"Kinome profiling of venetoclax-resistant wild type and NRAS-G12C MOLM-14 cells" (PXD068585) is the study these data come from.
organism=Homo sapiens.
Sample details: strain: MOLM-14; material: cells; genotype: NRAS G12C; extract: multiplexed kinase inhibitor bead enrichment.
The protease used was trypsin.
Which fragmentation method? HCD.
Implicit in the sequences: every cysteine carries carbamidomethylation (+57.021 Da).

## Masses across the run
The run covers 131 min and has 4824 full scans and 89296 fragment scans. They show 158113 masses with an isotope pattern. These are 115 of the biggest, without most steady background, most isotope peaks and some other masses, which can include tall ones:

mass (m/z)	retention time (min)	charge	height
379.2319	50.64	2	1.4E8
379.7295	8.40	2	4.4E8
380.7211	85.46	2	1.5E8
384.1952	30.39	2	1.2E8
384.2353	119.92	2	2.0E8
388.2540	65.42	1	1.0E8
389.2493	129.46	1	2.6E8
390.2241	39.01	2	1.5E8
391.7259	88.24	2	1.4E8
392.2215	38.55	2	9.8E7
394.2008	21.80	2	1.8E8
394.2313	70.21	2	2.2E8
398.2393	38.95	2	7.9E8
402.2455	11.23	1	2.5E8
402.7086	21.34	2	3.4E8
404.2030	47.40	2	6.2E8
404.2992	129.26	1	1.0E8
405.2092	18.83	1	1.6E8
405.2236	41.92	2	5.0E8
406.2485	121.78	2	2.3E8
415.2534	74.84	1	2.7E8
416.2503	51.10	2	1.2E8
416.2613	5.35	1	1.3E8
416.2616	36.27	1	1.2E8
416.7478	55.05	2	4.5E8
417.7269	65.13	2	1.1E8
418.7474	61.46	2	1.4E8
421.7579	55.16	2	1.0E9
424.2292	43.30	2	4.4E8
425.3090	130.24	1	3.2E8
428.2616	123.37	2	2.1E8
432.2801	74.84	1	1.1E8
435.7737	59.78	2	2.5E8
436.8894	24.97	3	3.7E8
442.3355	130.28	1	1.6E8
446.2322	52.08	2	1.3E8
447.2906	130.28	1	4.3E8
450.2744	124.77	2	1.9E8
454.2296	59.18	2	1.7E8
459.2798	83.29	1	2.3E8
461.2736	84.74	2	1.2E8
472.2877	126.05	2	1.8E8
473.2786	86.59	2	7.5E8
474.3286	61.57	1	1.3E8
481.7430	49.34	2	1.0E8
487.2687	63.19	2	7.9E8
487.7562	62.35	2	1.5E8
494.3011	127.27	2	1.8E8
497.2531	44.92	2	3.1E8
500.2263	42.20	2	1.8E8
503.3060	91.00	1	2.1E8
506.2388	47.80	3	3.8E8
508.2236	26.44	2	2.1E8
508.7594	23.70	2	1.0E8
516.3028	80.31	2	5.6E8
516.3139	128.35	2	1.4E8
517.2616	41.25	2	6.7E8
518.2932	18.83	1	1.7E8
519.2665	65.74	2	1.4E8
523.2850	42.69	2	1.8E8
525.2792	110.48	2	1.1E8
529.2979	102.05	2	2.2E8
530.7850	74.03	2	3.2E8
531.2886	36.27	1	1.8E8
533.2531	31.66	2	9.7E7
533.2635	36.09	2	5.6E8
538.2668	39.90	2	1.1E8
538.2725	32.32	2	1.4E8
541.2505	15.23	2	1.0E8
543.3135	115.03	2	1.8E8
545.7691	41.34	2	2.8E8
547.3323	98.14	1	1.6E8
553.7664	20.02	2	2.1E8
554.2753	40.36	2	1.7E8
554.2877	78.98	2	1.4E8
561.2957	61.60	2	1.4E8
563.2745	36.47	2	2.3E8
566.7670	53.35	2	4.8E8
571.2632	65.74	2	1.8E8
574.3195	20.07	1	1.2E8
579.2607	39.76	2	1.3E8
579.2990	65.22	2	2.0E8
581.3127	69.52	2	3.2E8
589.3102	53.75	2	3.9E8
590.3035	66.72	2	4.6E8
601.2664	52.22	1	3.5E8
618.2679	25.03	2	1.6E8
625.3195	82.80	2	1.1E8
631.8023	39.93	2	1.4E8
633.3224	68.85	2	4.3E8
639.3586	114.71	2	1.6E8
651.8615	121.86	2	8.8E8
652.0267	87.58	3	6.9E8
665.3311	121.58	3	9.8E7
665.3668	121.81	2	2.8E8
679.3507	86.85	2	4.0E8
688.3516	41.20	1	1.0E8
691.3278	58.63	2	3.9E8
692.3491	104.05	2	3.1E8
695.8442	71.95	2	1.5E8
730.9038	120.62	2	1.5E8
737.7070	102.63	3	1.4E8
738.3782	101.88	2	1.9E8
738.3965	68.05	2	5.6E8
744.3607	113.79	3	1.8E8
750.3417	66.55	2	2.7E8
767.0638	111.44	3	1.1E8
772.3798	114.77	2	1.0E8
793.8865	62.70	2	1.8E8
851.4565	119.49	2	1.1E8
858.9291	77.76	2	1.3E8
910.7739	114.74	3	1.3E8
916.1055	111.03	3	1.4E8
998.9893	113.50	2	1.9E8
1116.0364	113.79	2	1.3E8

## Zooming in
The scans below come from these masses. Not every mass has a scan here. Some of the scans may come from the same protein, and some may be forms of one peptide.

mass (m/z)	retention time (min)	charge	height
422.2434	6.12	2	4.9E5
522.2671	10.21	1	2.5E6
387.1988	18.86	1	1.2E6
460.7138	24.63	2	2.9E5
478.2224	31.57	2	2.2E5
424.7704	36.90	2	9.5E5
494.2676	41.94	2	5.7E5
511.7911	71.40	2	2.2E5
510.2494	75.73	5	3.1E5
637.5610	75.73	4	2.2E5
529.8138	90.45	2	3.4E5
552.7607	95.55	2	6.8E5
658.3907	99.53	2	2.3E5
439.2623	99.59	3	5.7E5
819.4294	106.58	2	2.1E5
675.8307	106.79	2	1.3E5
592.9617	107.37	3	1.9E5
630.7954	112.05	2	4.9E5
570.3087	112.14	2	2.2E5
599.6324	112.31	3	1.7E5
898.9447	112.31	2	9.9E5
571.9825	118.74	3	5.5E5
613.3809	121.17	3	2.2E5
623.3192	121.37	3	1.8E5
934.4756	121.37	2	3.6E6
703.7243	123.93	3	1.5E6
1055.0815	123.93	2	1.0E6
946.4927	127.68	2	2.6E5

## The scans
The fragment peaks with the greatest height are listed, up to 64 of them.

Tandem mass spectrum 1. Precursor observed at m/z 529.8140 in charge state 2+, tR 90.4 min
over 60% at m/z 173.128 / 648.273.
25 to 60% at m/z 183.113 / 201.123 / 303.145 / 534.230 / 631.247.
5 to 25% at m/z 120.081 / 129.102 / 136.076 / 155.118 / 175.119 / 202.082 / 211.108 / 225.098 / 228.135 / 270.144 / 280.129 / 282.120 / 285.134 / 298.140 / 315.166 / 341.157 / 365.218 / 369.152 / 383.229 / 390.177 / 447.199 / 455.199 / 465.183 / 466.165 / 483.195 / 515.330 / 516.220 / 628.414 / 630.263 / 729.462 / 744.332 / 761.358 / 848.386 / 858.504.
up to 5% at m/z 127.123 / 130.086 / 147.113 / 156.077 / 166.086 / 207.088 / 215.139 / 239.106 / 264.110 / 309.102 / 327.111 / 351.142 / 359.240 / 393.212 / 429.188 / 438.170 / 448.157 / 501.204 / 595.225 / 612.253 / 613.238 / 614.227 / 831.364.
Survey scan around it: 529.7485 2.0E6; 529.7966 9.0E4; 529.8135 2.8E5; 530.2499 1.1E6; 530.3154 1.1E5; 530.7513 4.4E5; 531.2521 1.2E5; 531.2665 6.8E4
Match: SLETLGVLAR [confident, 99%]
From: Importin-4 (IPO4, Q8TEX9)
Fragment matches: 175.119 -> y1 | 359.240 -> y3 | 515.330 -> y5 | 628.414 -> y6 | 729.462 -> y7 | 858.504 -> y8 | 201.123 -> b2 | 183.113 -> b2-H2O | 173.128 -> a2

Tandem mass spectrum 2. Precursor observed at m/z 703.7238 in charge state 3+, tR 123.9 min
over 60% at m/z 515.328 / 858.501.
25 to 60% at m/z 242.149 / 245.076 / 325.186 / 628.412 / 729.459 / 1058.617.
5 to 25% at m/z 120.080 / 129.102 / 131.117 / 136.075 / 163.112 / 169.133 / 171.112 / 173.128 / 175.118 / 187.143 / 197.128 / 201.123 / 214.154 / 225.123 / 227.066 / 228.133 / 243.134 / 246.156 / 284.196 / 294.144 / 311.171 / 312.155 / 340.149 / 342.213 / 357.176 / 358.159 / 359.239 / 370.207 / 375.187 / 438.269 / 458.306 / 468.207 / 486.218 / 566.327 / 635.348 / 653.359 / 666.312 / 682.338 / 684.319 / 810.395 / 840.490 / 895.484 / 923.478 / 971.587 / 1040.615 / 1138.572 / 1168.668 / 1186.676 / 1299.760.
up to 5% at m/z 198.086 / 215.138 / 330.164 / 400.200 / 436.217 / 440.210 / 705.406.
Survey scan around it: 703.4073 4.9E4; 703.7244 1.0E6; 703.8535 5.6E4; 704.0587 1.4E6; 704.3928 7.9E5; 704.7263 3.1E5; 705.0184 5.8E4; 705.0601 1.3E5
Relative to scan 1, the neutral mass is about 1050.54 Da heavier. Shared peaks include scan 1's y1, y3, y5, y6, y7 and y8.
Match: EDLQPVQIQSLETLGVLAR [confident, 99%]
From: Importin-4 (IPO4, Q8TEX9)
Fragment matches: 175.118 -> y1 | 246.156 -> y2 | 359.239 -> y3 | 458.306 -> y4 | 515.328 -> y5 | 628.412 -> y6 | 729.459 -> y7 | 858.501 -> y8 | 971.587 -> y9 | 1058.617 -> y10 | 1186.676 -> y11 | 1299.760 -> y12 | 245.076 -> b2 | 358.159 -> b3 | 486.218 -> b4 | 682.338 -> b6 | 810.395 -> b7 | 923.478 -> b8 | 1138.572 -> b10 | 342.213 -> y3-NH3 | 840.490 -> y8-H2O | 1040.615 -> y10-H2O | 1168.668 -> y11-H2O | 705.406 -> y13-H2O++ | 227.066 -> b2-H2O | 340.149 -> b3-H2O | 468.207 -> b4-H2O | 330.164 -> a3 | 895.484 -> a8 | 169.133 -> PV-CO internal | 171.112 -> LG internal | 173.128 -> SL-CO internal | 187.143 -> TL-CO internal | 197.128 -> PV internal | 201.123 -> SL internal | 214.154 -> LQ-CO internal | 215.138 -> TL internal | 225.123 -> LE-H2O internal | 228.133 -> VQ internal | 242.149 -> LQ internal | 243.134 -> LE internal | 284.196 -> VLA internal | 325.186 -> QPV internal | 357.176 -> DLQ internal | 370.207 -> QIQ internal | 438.269 -> LQPV internal | 566.327 -> PVQIQ internal | 653.359 -> PVQIQS internal

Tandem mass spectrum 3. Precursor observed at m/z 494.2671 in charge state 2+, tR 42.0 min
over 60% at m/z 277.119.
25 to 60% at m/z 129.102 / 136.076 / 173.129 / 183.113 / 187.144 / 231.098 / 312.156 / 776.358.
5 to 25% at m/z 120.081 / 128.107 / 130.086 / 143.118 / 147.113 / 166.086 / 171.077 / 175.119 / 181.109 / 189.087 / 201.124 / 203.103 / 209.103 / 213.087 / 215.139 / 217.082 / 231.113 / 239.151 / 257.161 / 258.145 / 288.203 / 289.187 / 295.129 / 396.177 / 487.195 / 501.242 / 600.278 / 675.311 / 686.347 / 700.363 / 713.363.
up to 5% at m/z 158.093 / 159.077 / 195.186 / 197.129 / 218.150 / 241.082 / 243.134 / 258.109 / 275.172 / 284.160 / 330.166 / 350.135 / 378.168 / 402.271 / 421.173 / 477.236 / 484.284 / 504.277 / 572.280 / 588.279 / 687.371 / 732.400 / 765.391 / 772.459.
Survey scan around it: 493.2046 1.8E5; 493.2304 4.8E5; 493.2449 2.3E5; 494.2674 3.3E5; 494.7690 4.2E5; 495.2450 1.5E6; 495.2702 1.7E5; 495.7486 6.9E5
Match: HAYDLIQK [confident, 99%]
From: Protein VAC14 homolog (VAC14, Q08AM6)
Fragment matches: 147.113 -> y1 | 275.172 -> y2 | 209.103 -> b2 | 487.195 -> b4 | 600.278 -> b5 | 713.363 -> b6 | 129.102 -> y1-H2O | 130.086 -> y1-NH3 | 257.161 -> y2-H2O | 258.145 -> y2-NH3 | 181.109 -> a2 | 572.280 -> a5 | 136.076 -> Y immonium

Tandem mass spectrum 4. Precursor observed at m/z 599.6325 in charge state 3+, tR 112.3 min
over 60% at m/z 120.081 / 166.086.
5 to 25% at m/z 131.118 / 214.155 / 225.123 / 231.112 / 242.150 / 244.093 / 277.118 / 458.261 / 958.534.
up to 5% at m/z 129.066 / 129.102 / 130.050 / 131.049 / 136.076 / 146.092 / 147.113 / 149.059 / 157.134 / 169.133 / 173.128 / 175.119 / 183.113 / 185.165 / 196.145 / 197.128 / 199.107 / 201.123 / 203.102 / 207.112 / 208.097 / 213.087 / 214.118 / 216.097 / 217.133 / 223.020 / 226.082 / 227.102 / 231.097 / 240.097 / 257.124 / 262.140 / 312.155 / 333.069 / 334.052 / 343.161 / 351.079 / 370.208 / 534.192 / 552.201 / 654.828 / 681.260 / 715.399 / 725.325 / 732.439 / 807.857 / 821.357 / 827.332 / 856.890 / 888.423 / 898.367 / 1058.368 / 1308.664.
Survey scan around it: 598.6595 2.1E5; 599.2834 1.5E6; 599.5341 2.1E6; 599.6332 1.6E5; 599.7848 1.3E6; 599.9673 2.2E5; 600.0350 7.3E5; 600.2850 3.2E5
Match: [Gln->pyro-Glu]-QHTDSFQAALGSLPVDK [fairly confident, 90%]
From: Importin-4 (IPO4, Q8TEX9)
Fragment matches: 147.113 -> y1 | 262.140 -> y2 | 458.261 -> y4 | 715.399 -> y7 | 552.201 -> b5 | 827.332 -> b7 | 898.367 -> b8 | 129.102 -> y1-H2O | 534.192 -> b5-H2O | 681.260 -> b6-H2O | 242.150 -> ALG internal | 312.155 -> PVD internal | 120.081 -> F immonium

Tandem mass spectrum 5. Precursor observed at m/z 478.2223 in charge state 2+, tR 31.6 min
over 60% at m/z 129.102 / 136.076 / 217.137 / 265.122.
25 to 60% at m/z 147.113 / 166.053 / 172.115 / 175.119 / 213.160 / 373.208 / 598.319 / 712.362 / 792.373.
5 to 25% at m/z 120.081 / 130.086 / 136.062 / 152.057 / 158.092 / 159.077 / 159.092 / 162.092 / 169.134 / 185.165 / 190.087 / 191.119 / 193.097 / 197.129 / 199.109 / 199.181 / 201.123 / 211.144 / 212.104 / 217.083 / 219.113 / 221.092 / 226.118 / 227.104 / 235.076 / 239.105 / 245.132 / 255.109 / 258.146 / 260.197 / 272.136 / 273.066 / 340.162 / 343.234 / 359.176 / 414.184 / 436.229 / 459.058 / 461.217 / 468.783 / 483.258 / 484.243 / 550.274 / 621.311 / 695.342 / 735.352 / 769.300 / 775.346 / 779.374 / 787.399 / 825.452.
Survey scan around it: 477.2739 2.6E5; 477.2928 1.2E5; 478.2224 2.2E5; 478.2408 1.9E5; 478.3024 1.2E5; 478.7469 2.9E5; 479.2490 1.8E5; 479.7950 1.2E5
Match: YGNANAW[Trp->Kynurenin]R [fairly confident, 90%]
From: Serine/threonine-protein phosphatase 6 catalytic subunit (PPP6C, O00743)
Fragment matches: 175.119 -> y1 | 436.229 -> y3 | 550.274 -> y4 | 621.311 -> y5 | 735.352 -> y6 | 792.373 -> y7 | 221.092 -> b2 | 158.092 -> y1-NH3 | 775.346 -> y7-NH3 | 193.097 -> a2 | 136.076 -> Y immonium | 159.092 -> W immonium

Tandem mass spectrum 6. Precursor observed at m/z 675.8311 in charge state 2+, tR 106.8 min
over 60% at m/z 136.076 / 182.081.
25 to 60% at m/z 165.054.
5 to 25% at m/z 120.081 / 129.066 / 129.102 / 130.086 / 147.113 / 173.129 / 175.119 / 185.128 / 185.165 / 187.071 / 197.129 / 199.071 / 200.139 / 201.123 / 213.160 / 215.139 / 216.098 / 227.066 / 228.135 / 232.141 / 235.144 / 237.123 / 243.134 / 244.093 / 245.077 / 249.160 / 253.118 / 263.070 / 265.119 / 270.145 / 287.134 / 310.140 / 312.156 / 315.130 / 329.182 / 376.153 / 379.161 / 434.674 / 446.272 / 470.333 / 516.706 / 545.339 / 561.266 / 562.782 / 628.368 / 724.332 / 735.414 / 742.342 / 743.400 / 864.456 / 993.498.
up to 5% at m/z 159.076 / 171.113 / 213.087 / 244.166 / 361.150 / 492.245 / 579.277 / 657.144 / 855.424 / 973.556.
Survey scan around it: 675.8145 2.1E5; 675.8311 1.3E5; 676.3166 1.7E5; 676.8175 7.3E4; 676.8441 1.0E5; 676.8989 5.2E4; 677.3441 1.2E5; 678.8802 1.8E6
Match: EDLEEW[Trp->Kynurenin]VTIGR [fairly confident, 90%]
From: Importin-4 (IPO4, Q8TEX9)
Fragment matches: 175.119 -> y1 | 232.141 -> y2 | 446.272 -> y4 | 545.339 -> y5 | 735.414 -> y6 | 864.456 -> y7 | 993.498 -> y8 | 245.077 -> b2 | 227.066 -> b2-H2O

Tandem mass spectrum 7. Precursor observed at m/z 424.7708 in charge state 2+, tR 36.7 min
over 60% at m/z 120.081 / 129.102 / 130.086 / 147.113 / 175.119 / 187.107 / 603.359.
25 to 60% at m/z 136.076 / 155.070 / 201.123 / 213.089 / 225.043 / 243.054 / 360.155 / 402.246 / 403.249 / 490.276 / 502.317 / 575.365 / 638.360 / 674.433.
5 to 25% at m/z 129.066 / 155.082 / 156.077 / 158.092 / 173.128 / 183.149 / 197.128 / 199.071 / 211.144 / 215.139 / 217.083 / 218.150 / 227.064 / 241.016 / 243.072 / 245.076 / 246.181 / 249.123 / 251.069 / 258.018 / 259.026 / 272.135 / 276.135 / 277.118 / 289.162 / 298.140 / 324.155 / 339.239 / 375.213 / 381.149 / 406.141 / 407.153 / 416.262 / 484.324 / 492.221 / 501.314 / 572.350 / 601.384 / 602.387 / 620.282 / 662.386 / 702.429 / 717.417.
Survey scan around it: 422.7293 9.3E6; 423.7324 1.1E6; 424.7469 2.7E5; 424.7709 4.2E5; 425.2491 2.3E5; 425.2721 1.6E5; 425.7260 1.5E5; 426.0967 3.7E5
Match: RYIGIVK [doubtful, 35%] or something else [leaning, 65%]
From: Heterogeneous nuclear ribonucleoprotein F (HNRNPF, P52597), if the peptide is right
Fragment matches: 147.113 -> y1 | 246.181 -> y2 | 490.276 -> b4 | 603.359 -> b5 | 702.429 -> b6 | 129.102 -> y1-H2O | 130.086 -> y1-NH3 | 575.365 -> a5 | 674.433 -> a6 | 416.262 -> prec-NH3++ | 136.076 -> Y immonium

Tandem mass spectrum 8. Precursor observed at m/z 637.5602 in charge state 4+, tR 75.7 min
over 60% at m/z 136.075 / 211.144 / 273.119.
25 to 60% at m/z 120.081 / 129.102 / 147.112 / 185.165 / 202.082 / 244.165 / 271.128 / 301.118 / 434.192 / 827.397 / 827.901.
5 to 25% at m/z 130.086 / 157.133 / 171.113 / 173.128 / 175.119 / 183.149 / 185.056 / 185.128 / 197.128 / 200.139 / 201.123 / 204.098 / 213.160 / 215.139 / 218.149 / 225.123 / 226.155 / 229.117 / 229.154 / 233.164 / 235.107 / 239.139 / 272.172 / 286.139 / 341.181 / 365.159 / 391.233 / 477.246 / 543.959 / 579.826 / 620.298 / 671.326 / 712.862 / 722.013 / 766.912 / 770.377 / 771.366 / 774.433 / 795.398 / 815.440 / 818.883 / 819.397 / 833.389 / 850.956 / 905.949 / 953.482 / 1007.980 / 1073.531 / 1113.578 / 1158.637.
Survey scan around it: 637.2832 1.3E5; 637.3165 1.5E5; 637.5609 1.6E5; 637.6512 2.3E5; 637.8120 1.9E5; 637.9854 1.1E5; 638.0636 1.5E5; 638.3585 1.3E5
Match: SNAIFGM[Oxidation]GVLAEHGGHPAQEHFPK [fairly confident, 90%]
From: Importin-4 (IPO4, Q8TEX9)
Fragment matches: 147.112 -> y1 | 244.165 -> y2 | 391.233 -> y3 | 953.482 -> y8 | 477.246 -> y8++ | 671.326 -> y12++ | 771.366 -> y14++ | 827.901 -> y15++ | 905.949 -> y17++ | 1007.980 -> y19++ | 202.082 -> b2 | 273.119 -> b3 | 129.102 -> y1-H2O | 130.086 -> y1-NH3 | 226.155 -> y2-H2O | 819.397 -> y15-NH3++ | 185.056 -> b2-NH3 | 120.081 -> F immonium

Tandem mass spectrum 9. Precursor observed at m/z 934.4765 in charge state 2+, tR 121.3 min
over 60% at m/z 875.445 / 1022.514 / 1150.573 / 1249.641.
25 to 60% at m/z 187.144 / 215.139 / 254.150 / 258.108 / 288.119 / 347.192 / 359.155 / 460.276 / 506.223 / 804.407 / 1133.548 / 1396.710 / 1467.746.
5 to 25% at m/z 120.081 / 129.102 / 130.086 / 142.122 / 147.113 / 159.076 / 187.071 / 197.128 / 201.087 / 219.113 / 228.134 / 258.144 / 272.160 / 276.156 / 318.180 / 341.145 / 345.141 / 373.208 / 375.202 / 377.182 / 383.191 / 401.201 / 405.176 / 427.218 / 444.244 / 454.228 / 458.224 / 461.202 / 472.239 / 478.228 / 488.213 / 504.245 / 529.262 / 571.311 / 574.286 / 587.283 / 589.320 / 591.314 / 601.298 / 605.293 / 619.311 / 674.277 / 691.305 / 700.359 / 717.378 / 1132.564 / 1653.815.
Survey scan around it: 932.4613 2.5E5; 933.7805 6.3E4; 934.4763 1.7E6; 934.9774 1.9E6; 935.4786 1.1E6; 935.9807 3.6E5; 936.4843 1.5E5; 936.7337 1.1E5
Match: ITGEAFVQFASQELAEK [confident, 99%]
From: Heterogeneous nuclear ribonucleoprotein F (HNRNPF, P52597)
Fragment matches: 147.113 -> y1 | 276.156 -> y2 | 347.192 -> y3 | 460.276 -> y4 | 589.320 -> y5 | 717.378 -> y6 | 804.407 -> y7 | 875.445 -> y8 | 1022.514 -> y9 | 1150.573 -> y10 | 1249.641 -> y11 | 1396.710 -> y12 | 1467.746 -> y13 | 1653.815 -> y15 | 215.139 -> b2 | 272.160 -> b3 | 401.201 -> b4 | 472.239 -> b5 | 619.311 -> b6 | 129.102 -> y1-H2O | 130.086 -> y1-NH3 | 258.144 -> y2-H2O | 571.311 -> y5-H2O | 1132.564 -> y10-H2O | 197.128 -> b2-H2O | 254.150 -> b3-H2O | 383.191 -> b4-H2O | 454.228 -> b5-H2O | 601.298 -> b6-H2O | 700.359 -> b7-H2O | 187.144 -> a2 | 373.208 -> a4 | 444.244 -> a5 | 591.314 -> a6 | 159.076 -> TG internal | 187.071 -> GE internal | 201.087 -> EA internal | 219.113 -> AF internal | 228.134 -> VQ internal | 258.108 -> QE internal | 288.119 -> TGE internal | 318.180 -> AFV internal | 345.141 -> SQE internal | 359.155 -> TGEA internal | 375.202 -> FVQ internal | 405.176 -> GEAF internal | 458.224 -> SQEL internal | 120.081 -> F immonium

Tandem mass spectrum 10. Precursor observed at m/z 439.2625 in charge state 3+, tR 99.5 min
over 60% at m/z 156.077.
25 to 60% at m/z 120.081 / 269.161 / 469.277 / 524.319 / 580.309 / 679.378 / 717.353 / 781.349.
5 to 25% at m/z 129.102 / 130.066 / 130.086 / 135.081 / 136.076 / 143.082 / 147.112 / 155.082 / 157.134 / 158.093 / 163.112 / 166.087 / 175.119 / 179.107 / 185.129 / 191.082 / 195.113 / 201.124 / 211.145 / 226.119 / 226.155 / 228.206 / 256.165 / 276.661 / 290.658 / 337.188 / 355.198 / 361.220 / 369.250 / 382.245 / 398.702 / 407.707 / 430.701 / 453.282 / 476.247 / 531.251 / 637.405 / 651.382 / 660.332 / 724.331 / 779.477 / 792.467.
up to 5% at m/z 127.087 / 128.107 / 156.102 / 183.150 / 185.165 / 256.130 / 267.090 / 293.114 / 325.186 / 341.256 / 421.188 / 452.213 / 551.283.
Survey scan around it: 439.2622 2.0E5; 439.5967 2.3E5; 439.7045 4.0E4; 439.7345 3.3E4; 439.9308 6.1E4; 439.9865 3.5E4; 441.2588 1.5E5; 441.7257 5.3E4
Match: KPEPQVLAALLH [confident, 99%]
From: Importin-4 (IPO4, Q8TEX9)
Fragment matches: 156.077 -> y1 | 269.161 -> y2 | 382.245 -> y3 | 453.282 -> y4 | 524.319 -> y5 | 637.405 -> y6 | 226.155 -> b2 | 355.198 -> b3 | 580.309 -> b5 | 290.658 -> b5++ | 679.378 -> b6 | 792.467 -> b7 | 337.188 -> b3-H2O | 651.382 -> a6 | 256.165 -> LAA internal | 325.186 -> PQV internal | 369.250 -> LAAL internal | 452.213 -> PEPQ internal | 551.283 -> PEPQV internal

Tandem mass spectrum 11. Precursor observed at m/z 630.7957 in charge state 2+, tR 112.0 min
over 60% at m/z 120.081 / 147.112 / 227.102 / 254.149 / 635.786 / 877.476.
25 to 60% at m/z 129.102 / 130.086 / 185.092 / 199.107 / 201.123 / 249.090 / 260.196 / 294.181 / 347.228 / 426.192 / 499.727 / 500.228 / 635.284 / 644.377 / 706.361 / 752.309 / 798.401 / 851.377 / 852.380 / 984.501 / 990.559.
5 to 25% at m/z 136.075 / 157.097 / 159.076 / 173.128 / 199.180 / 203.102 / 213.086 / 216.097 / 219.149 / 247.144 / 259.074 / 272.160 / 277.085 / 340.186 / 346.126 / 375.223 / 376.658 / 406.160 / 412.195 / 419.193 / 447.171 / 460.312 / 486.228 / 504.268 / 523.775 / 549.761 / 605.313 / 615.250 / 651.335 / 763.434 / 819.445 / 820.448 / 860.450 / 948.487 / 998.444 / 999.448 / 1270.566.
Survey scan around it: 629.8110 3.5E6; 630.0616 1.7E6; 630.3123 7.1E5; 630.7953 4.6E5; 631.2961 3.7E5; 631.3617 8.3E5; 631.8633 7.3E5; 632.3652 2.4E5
Match: M[Oxidation]ESVFEEVFK [confident, 99%]
From: Importin-4 (IPO4, Q8TEX9)
Fragment matches: 147.112 -> y1 | 294.181 -> y2 | 651.335 -> y5 | 798.401 -> y6 | 984.501 -> y8 | 277.085 -> b2 | 129.102 -> y1-H2O | 130.086 -> y1-NH3 | 213.086 -> b2-CH4SO | 259.074 -> b2-H2O | 249.090 -> a2 | 406.160 -> FEE internal | 120.081 -> F immonium

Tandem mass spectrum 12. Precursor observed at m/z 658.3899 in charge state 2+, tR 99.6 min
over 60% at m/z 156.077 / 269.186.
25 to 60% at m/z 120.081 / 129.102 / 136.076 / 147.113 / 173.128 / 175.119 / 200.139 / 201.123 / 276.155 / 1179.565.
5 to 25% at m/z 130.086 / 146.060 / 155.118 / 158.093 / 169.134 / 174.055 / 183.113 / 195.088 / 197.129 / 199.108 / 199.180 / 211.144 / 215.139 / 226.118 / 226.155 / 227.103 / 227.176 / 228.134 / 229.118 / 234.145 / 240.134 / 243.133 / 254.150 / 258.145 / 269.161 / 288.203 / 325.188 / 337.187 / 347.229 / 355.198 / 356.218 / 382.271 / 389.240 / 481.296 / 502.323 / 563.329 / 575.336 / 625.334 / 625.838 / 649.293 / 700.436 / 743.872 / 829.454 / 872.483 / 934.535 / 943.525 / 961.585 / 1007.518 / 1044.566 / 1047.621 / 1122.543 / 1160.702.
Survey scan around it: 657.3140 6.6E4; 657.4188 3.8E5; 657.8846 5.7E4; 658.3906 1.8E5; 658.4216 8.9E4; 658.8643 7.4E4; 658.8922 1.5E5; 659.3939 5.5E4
The same neutral mass as scan 10, at another charge and at about the same time. Recurring here: scan 10's b2, b3, y1 and y2.
Match: KPEPQVLAALLH [leaning, 75%] or something else [doubtful, 25%]
From: Importin-4 (IPO4, Q8TEX9), if the peptide is right
Fragment matches: 156.077 -> y1 | 269.161 -> y2 | 961.585 -> y9 | 481.296 -> y9++ | 226.155 -> b2 | 355.198 -> b3 | 934.535 -> b9 | 1047.621 -> b10 | 1160.702 -> b11 | 337.187 -> b3-H2O | 325.188 -> PQV internal

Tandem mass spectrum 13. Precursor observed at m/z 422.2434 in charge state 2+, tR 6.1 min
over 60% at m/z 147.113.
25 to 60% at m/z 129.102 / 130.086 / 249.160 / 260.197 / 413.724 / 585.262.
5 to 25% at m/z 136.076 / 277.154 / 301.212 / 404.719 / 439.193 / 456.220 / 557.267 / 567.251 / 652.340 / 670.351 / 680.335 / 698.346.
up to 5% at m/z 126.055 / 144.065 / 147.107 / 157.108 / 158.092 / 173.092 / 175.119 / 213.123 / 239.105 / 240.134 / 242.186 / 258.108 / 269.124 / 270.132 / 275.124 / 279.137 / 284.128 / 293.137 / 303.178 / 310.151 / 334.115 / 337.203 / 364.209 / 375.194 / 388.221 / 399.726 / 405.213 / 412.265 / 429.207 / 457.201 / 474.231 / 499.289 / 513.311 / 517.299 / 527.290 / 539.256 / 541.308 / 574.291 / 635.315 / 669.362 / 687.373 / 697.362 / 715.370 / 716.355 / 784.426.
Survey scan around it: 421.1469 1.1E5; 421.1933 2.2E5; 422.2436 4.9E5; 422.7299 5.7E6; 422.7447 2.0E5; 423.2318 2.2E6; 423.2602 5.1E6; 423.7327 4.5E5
Match: RLAAEQR [confident, 98%]
From: Importin-4 (IPO4, Q8TEX9)
Fragment matches: 175.119 -> y1 | 303.178 -> y2 | 574.291 -> y5 | 687.373 -> y6 | 412.265 -> b4 | 541.308 -> b5 | 669.362 -> b6 | 157.108 -> y1-H2O | 158.092 -> y1-NH3 | 557.267 -> y5-NH3 | 279.137 -> y5-NH3++ | 670.351 -> y6-NH3 | 652.340 -> b6-NH3 | 513.311 -> a5 | 413.724 -> prec-NH3++

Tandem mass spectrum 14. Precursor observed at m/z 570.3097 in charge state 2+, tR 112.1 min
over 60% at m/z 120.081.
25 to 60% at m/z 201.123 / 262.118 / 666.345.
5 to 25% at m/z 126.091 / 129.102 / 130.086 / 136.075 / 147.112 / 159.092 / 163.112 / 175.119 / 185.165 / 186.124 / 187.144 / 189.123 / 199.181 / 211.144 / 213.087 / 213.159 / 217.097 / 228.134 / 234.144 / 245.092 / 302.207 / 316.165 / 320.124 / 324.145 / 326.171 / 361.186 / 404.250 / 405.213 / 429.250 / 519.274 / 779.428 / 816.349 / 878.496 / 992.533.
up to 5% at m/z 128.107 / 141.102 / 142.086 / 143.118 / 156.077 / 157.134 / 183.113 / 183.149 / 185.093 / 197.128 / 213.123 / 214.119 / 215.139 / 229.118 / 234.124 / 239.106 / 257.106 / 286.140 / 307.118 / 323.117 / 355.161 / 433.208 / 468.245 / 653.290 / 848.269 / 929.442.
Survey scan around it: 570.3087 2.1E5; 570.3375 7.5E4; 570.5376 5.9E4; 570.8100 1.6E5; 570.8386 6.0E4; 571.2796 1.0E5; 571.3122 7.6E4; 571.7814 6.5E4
Match: FNVLFDGLSK [confident, 99%]
From: Protein VAC14 homolog (VAC14, Q08AM6)
Fragment matches: 147.112 -> y1 | 234.144 -> y2 | 404.250 -> y4 | 519.274 -> y5 | 666.345 -> y6 | 779.428 -> y7 | 878.496 -> y8 | 992.533 -> y9 | 262.118 -> b2 | 361.186 -> b3 | 129.102 -> y1-H2O | 130.086 -> y1-NH3 | 245.092 -> b2-NH3 | 234.124 -> a2 | 183.113 -> LS-H2O internal | 185.165 -> VL-CO internal | 186.124 -> NV-CO internal | 201.123 -> LS internal | 213.159 -> VL internal | 214.119 -> NV internal | 286.140 -> DGL internal | 320.124 -> FDG internal | 433.208 -> LFDG internal | 120.081 -> F immonium

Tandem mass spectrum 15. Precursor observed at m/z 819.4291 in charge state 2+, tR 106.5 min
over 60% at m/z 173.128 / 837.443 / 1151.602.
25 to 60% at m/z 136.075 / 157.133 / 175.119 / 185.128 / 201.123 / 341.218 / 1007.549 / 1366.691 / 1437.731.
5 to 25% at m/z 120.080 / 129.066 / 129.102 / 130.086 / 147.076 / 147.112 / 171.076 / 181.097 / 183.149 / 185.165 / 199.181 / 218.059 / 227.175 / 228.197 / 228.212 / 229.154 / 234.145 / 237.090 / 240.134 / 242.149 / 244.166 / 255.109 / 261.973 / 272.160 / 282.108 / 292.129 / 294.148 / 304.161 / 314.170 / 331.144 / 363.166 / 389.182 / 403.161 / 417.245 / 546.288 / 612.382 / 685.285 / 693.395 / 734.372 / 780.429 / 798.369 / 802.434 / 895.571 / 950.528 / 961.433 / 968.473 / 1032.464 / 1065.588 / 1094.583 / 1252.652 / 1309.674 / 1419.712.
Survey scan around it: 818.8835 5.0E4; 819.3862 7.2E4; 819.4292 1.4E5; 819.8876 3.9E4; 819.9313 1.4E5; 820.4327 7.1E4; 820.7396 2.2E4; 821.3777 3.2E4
Match: SIAGGTGSGLGSYLLER [confident, 99%]
From: Tubulin gamma-1 chain (TUBG1, P23258) (or a close relative)
Fragment matches: 175.119 -> y1 | 304.161 -> y2 | 417.245 -> y3 | 693.395 -> y5 | 780.429 -> y6 | 837.443 -> y7 | 950.528 -> y8 | 1007.549 -> y9 | 1094.583 -> y10 | 1151.602 -> y11 | 1252.652 -> y12 | 1309.674 -> y13 | 1366.691 -> y14 | 1437.731 -> y15 | 201.123 -> b2 | 272.160 -> b3 | 1419.712 -> y15-H2O | 173.128 -> a2 | 244.166 -> a3 | 129.066 -> AG internal | 157.133 -> IA-CO internal | 185.128 -> IA internal | 199.181 -> LL-CO internal | 227.175 -> LL internal | 242.149 -> IAG internal | 136.075 -> Y immonium

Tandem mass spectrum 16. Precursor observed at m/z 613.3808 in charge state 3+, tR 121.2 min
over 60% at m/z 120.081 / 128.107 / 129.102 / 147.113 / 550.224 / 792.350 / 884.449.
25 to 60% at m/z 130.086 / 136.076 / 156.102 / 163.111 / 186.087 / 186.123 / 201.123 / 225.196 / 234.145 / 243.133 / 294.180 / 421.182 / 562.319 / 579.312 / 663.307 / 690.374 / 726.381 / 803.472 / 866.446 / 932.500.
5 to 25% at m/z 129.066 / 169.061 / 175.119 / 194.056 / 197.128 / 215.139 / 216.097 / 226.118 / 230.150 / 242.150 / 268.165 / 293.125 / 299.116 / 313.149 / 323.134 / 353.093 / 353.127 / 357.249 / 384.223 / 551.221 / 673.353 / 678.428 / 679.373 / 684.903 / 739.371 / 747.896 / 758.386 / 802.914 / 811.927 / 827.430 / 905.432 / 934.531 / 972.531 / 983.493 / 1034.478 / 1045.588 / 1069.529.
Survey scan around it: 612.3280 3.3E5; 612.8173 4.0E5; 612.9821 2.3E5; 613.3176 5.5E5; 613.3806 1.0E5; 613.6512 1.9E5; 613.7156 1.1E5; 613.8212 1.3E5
Match: KPEPQVLAALLHALPLK [fairly confident, 90%]
From: Importin-4 (IPO4, Q8TEX9)
Fragment matches: 147.113 -> y1 | 357.249 -> y3 | 678.428 -> y6 | 679.373 -> b6 | 934.531 -> b9 | 684.903 -> b13++ | 129.102 -> y1-H2O | 130.086 -> y1-NH3

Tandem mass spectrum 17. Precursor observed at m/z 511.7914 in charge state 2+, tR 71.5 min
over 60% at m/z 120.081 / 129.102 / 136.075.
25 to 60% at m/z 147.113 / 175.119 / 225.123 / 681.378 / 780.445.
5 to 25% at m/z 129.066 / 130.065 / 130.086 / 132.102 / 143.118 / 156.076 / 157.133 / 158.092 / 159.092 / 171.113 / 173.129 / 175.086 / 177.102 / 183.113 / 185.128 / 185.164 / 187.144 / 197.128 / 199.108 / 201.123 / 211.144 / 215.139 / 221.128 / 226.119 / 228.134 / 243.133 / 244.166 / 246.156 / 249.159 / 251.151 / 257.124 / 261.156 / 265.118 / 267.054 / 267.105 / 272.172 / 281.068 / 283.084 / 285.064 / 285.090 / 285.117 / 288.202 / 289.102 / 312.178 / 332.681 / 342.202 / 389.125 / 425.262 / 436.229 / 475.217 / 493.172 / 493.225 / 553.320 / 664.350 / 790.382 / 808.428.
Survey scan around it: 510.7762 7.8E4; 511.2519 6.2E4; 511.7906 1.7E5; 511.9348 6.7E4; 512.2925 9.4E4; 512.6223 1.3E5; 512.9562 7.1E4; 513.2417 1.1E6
Match: EILNQHLR [confident, 98%]
From: Nuclear receptor coactivator 2 (NCOA2, Q15596)
Fragment matches: 175.119 -> y1 | 288.202 -> y2 | 425.262 -> y3 | 553.320 -> y4 | 780.445 -> y6 | 243.133 -> b2 | 158.092 -> y1-NH3 | 225.123 -> b2-H2O | 215.139 -> a2

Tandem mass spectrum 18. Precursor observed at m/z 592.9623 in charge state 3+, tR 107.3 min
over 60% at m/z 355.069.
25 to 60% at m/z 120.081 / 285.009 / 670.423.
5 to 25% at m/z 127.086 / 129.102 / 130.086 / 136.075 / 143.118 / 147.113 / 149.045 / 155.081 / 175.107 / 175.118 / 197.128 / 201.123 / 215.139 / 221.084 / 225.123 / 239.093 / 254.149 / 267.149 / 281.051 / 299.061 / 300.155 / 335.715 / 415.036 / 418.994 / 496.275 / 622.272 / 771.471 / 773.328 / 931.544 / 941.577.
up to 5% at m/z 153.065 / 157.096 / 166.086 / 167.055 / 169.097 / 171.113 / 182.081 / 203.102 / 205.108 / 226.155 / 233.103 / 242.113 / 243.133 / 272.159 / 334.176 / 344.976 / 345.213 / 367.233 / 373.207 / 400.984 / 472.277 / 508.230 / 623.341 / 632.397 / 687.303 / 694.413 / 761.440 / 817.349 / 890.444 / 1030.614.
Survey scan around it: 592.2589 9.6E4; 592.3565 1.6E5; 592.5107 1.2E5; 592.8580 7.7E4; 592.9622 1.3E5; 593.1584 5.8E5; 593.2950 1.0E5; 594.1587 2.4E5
Match: unidentified

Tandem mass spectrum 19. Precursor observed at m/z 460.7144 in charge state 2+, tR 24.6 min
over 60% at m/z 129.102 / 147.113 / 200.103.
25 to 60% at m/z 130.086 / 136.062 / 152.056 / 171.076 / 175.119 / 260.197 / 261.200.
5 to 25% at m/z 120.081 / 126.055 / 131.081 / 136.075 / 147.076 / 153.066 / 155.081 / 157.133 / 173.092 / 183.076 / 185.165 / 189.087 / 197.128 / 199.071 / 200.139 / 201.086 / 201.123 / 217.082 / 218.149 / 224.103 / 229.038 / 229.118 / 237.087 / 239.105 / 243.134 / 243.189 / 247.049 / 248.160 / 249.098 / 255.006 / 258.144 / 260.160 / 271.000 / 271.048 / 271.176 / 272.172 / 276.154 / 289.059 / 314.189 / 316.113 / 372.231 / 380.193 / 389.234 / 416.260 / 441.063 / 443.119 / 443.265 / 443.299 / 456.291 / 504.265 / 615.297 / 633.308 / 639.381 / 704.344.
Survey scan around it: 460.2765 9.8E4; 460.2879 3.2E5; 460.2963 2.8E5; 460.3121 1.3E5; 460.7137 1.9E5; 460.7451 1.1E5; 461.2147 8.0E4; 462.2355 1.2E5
Match: ESAEDLEK [confident, 99%]
From: Nucleolin (NCL, P19338)
Fragment matches: 147.113 -> y1 | 276.154 -> y2 | 389.234 -> y3 | 504.265 -> y4 | 633.308 -> y5 | 704.344 -> y6 | 217.082 -> b2 | 129.102 -> y1-H2O | 130.086 -> y1-NH3 | 258.144 -> y2-H2O | 615.297 -> y5-H2O | 199.071 -> b2-H2O | 189.087 -> a2 | 316.113 -> AED internal

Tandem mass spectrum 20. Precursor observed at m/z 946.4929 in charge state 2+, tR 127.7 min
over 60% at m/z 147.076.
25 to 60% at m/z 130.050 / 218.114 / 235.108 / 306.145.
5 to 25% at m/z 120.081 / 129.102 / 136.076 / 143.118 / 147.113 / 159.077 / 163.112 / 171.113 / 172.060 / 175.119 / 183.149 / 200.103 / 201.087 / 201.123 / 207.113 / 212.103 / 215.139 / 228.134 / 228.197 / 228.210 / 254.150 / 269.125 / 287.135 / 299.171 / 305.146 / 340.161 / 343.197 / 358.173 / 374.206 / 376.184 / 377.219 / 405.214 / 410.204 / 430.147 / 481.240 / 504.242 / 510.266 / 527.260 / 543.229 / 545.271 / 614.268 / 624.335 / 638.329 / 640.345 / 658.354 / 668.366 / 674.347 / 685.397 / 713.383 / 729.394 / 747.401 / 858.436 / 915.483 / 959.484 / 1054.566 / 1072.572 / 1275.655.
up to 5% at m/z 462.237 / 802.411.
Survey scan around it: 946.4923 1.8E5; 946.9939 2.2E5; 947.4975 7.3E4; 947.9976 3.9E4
Match: SFAVGTLAETIQGLGAASAQ [confident, 99%]
From: Importin-4 (IPO4, Q8TEX9)
Fragment matches: 147.076 -> y1 | 218.114 -> y2 | 305.146 -> y3 | 376.184 -> y4 | 504.242 -> y6 | 674.347 -> y8 | 802.411 -> y9 | 915.483 -> y10 | 235.108 -> b2 | 306.145 -> b3 | 405.214 -> b4 | 462.237 -> b5 | 747.401 -> b8 | 1275.655 -> b13 | 130.050 -> y1-NH3 | 200.103 -> y2-H2O | 201.087 -> y2-NH3 | 287.135 -> y3-H2O | 358.173 -> y4-H2O | 545.271 -> b6-H2O | 658.354 -> b7-H2O | 729.394 -> b8-H2O | 858.436 -> b9-H2O | 959.484 -> b10-H2O | 1072.572 -> b11-H2O | 207.113 -> a2 | 377.219 -> a4 | 143.118 -> AV-CO internal | 159.077 -> GT internal | 171.113 -> AV internal | 215.139 -> TL internal | 228.134 -> AVG internal | 299.171 -> IQG internal | 343.197 -> TIQ internal | 120.081 -> F immonium

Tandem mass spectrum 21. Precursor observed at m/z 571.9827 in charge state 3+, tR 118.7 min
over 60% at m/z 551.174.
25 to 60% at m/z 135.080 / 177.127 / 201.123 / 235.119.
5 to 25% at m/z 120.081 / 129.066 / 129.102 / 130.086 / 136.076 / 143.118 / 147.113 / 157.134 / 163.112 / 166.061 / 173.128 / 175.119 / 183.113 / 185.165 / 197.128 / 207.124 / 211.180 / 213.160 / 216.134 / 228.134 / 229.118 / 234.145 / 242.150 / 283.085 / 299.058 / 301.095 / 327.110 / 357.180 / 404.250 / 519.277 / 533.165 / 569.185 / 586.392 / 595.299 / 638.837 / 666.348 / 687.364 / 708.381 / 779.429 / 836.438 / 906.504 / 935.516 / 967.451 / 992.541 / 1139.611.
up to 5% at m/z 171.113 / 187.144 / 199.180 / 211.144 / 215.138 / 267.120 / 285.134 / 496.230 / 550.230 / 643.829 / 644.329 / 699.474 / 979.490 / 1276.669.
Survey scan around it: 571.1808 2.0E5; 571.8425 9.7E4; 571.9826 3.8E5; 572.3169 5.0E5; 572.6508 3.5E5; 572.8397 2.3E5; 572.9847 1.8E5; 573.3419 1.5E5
Compared with scan 14, the neutral mass is about 574.32 Da heavier. Shared peaks include that scan's y1, y2, y4, y5, y6, y7 and y9. Shifted by that mass: scan 14's b2 to 836.438 (b8 here), b3 to 935.516 (b9 here).
Match: GAVLPHFNVLFDGLSK [confident, 99%]
From: Protein VAC14 homolog (VAC14, Q08AM6)
Fragment matches: 147.113 -> y1 | 234.145 -> y2 | 404.250 -> y4 | 519.277 -> y5 | 666.348 -> y6 | 779.429 -> y7 | 992.541 -> y9 | 1139.611 -> y10 | 1276.669 -> y11 | 638.837 -> y11++ | 687.364 -> y12++ | 129.066 -> b2 | 228.134 -> b3 | 836.438 -> b8 | 935.516 -> b9 | 129.102 -> y1-H2O | 130.086 -> y1-NH3 | 216.134 -> y2-H2O | 496.230 -> PHFN internal | 595.299 -> PHFNV internal | 708.381 -> PHFNVL internal | 120.081 -> F immonium

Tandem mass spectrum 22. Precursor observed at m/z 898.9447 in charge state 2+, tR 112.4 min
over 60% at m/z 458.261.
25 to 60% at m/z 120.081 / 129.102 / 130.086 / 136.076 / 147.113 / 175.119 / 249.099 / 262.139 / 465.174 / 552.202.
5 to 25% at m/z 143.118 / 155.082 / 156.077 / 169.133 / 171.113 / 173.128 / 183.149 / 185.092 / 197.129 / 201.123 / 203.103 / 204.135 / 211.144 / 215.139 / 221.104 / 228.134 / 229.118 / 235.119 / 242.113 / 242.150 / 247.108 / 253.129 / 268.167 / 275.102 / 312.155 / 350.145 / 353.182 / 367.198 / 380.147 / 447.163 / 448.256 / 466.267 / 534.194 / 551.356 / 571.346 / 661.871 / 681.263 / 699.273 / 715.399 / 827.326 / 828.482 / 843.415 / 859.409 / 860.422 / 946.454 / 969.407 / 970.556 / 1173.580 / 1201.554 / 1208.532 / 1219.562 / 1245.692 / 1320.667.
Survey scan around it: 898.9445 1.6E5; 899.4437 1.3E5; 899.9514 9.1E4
The same neutral mass as scan 4, at another charge and at about the same time. Shared peaks include scan 4's b5, b7, y1, y2, y4 and y7.
Match: [Gln->pyro-Glu]-QHTDSFQAALGSLPVDK [confident, 99%]
From: Importin-4 (IPO4, Q8TEX9)
Fragment matches: 147.113 -> y1 | 262.139 -> y2 | 458.261 -> y4 | 571.346 -> y5 | 715.399 -> y7 | 828.482 -> y8 | 970.556 -> y10 | 1245.692 -> y12 | 249.099 -> b2 | 350.145 -> b3 | 465.174 -> b4 | 552.202 -> b5 | 699.273 -> b6 | 827.326 -> b7 | 969.407 -> b9 | 129.102 -> y1-H2O | 130.086 -> y1-NH3 | 447.163 -> b4-H2O | 534.194 -> b5-H2O | 681.263 -> b6-H2O | 1208.532 -> b12-H2O | 221.104 -> a2 | 143.118 -> LG-CO internal | 169.133 -> PV-CO internal | 171.113 -> LG internal | 173.128 -> SL-CO internal | 183.149 -> LP-CO internal | 197.129 -> PV internal | 201.123 -> SL internal | 211.144 -> LP internal | 242.150 -> ALG internal | 312.155 -> PVD internal | 120.081 -> F immonium

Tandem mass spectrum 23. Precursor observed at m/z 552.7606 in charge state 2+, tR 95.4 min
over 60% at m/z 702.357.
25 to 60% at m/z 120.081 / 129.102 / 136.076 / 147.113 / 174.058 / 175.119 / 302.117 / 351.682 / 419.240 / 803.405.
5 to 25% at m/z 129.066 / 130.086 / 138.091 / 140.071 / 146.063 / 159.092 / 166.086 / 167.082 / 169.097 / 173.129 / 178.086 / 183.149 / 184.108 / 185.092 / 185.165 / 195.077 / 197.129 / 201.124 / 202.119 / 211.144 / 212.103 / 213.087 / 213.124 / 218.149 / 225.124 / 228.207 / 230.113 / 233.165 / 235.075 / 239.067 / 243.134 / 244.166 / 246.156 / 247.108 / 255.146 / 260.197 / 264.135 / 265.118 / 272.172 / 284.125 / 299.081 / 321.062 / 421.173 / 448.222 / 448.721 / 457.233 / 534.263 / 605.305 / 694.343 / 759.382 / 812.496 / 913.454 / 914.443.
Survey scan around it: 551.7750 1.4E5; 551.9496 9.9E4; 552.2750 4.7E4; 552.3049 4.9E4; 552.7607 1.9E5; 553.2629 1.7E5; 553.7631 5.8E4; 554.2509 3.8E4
Match: [Acetyl]-MQTPADFPR [confident, 99%]
From: Isoform 4 of Ribosomal protein S6 kinase alpha-1 (RPS6KA1, Q15418-4)
Fragment matches: 175.119 -> y1 | 272.172 -> y2 | 419.240 -> y3 | 534.263 -> y4 | 605.305 -> y5 | 702.357 -> y6 | 351.682 -> y6++ | 803.405 -> y7 | 174.058 -> b1 | 302.117 -> b2 | 255.146 -> y2-NH3 | 913.454 -> y8-H2O | 914.443 -> y8-NH3 | 457.233 -> y8-H2O++ | 146.063 -> a1 | 169.097 -> PA internal | 202.119 -> QT-CO internal | 212.103 -> QT-H2O internal | 230.113 -> QT internal | 284.125 -> PAD internal | 120.081 -> F immonium

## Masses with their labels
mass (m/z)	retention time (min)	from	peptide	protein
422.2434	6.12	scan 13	RLAAEQR	IPO4
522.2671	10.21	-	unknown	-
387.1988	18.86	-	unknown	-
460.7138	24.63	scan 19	ESAEDLEK	NCL
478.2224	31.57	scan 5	YGNANAW[Trp->Kynurenin]R	PPP6C
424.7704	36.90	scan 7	RYIGIVK (only a guess)	HNRNPF, if the peptide is right
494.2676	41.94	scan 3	HAYDLIQK	VAC14
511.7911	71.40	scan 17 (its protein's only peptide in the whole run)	EILNQHLR	NCOA2 (rests on one peptide)
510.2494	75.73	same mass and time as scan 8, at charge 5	SNAIFGM[Oxidation]GVLAEHGGHPAQEHFPK	IPO4
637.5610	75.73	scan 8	SNAIFGM[Oxidation]GVLAEHGGHPAQEHFPK	IPO4
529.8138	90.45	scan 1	SLETLGVLAR	IPO4
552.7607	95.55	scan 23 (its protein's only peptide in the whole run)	[Acetyl]-MQTPADFPR	RPS6KA1 (rests on one peptide)
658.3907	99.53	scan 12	KPEPQVLAALLH (uncertain)	IPO4, if the peptide is right
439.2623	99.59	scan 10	KPEPQVLAALLH	IPO4
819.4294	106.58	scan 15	SIAGGTGSGLGSYLLER	TUBG1 (or a close relative)
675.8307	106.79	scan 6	EDLEEW[Trp->Kynurenin]VTIGR	IPO4
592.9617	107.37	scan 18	unknown	-
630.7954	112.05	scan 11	M[Oxidation]ESVFEEVFK	IPO4
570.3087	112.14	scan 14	FNVLFDGLSK	VAC14
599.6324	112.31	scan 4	[Gln->pyro-Glu]-QHTDSFQAALGSLPVDK	IPO4
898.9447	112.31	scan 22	[Gln->pyro-Glu]-QHTDSFQAALGSLPVDK	IPO4
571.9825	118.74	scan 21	GAVLPHFNVLFDGLSK	VAC14
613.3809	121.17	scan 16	KPEPQVLAALLHALPLK	IPO4
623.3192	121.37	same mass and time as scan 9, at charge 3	ITGEAFVQFASQELAEK	HNRNPF
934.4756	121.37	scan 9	ITGEAFVQFASQELAEK	HNRNPF
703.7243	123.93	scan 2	EDLQPVQIQSLETLGVLAR	IPO4
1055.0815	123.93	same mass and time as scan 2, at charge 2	EDLQPVQIQSLETLGVLAR	IPO4
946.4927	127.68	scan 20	SFAVGTLAETIQGLGAASAQ	IPO4

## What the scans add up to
- Scans 1, 2, 4, 6, 8, 10, 11, 13, 16, 20 and 22: 10 peptides of Importin-4 (IPO4, Q8TEX9). These scans cover residues 71-77, 535-553, 695-704, 876-895, 917-940, 976-1003 and 1054-1070 of its 1081 residues. Scan 12 may belong here too.
- Scans 3, 14 and 21: 3 peptides of Protein VAC14 homolog (VAC14, Q08AM6). These scans cover residues 126-141 and 644-651 of its 782 residues.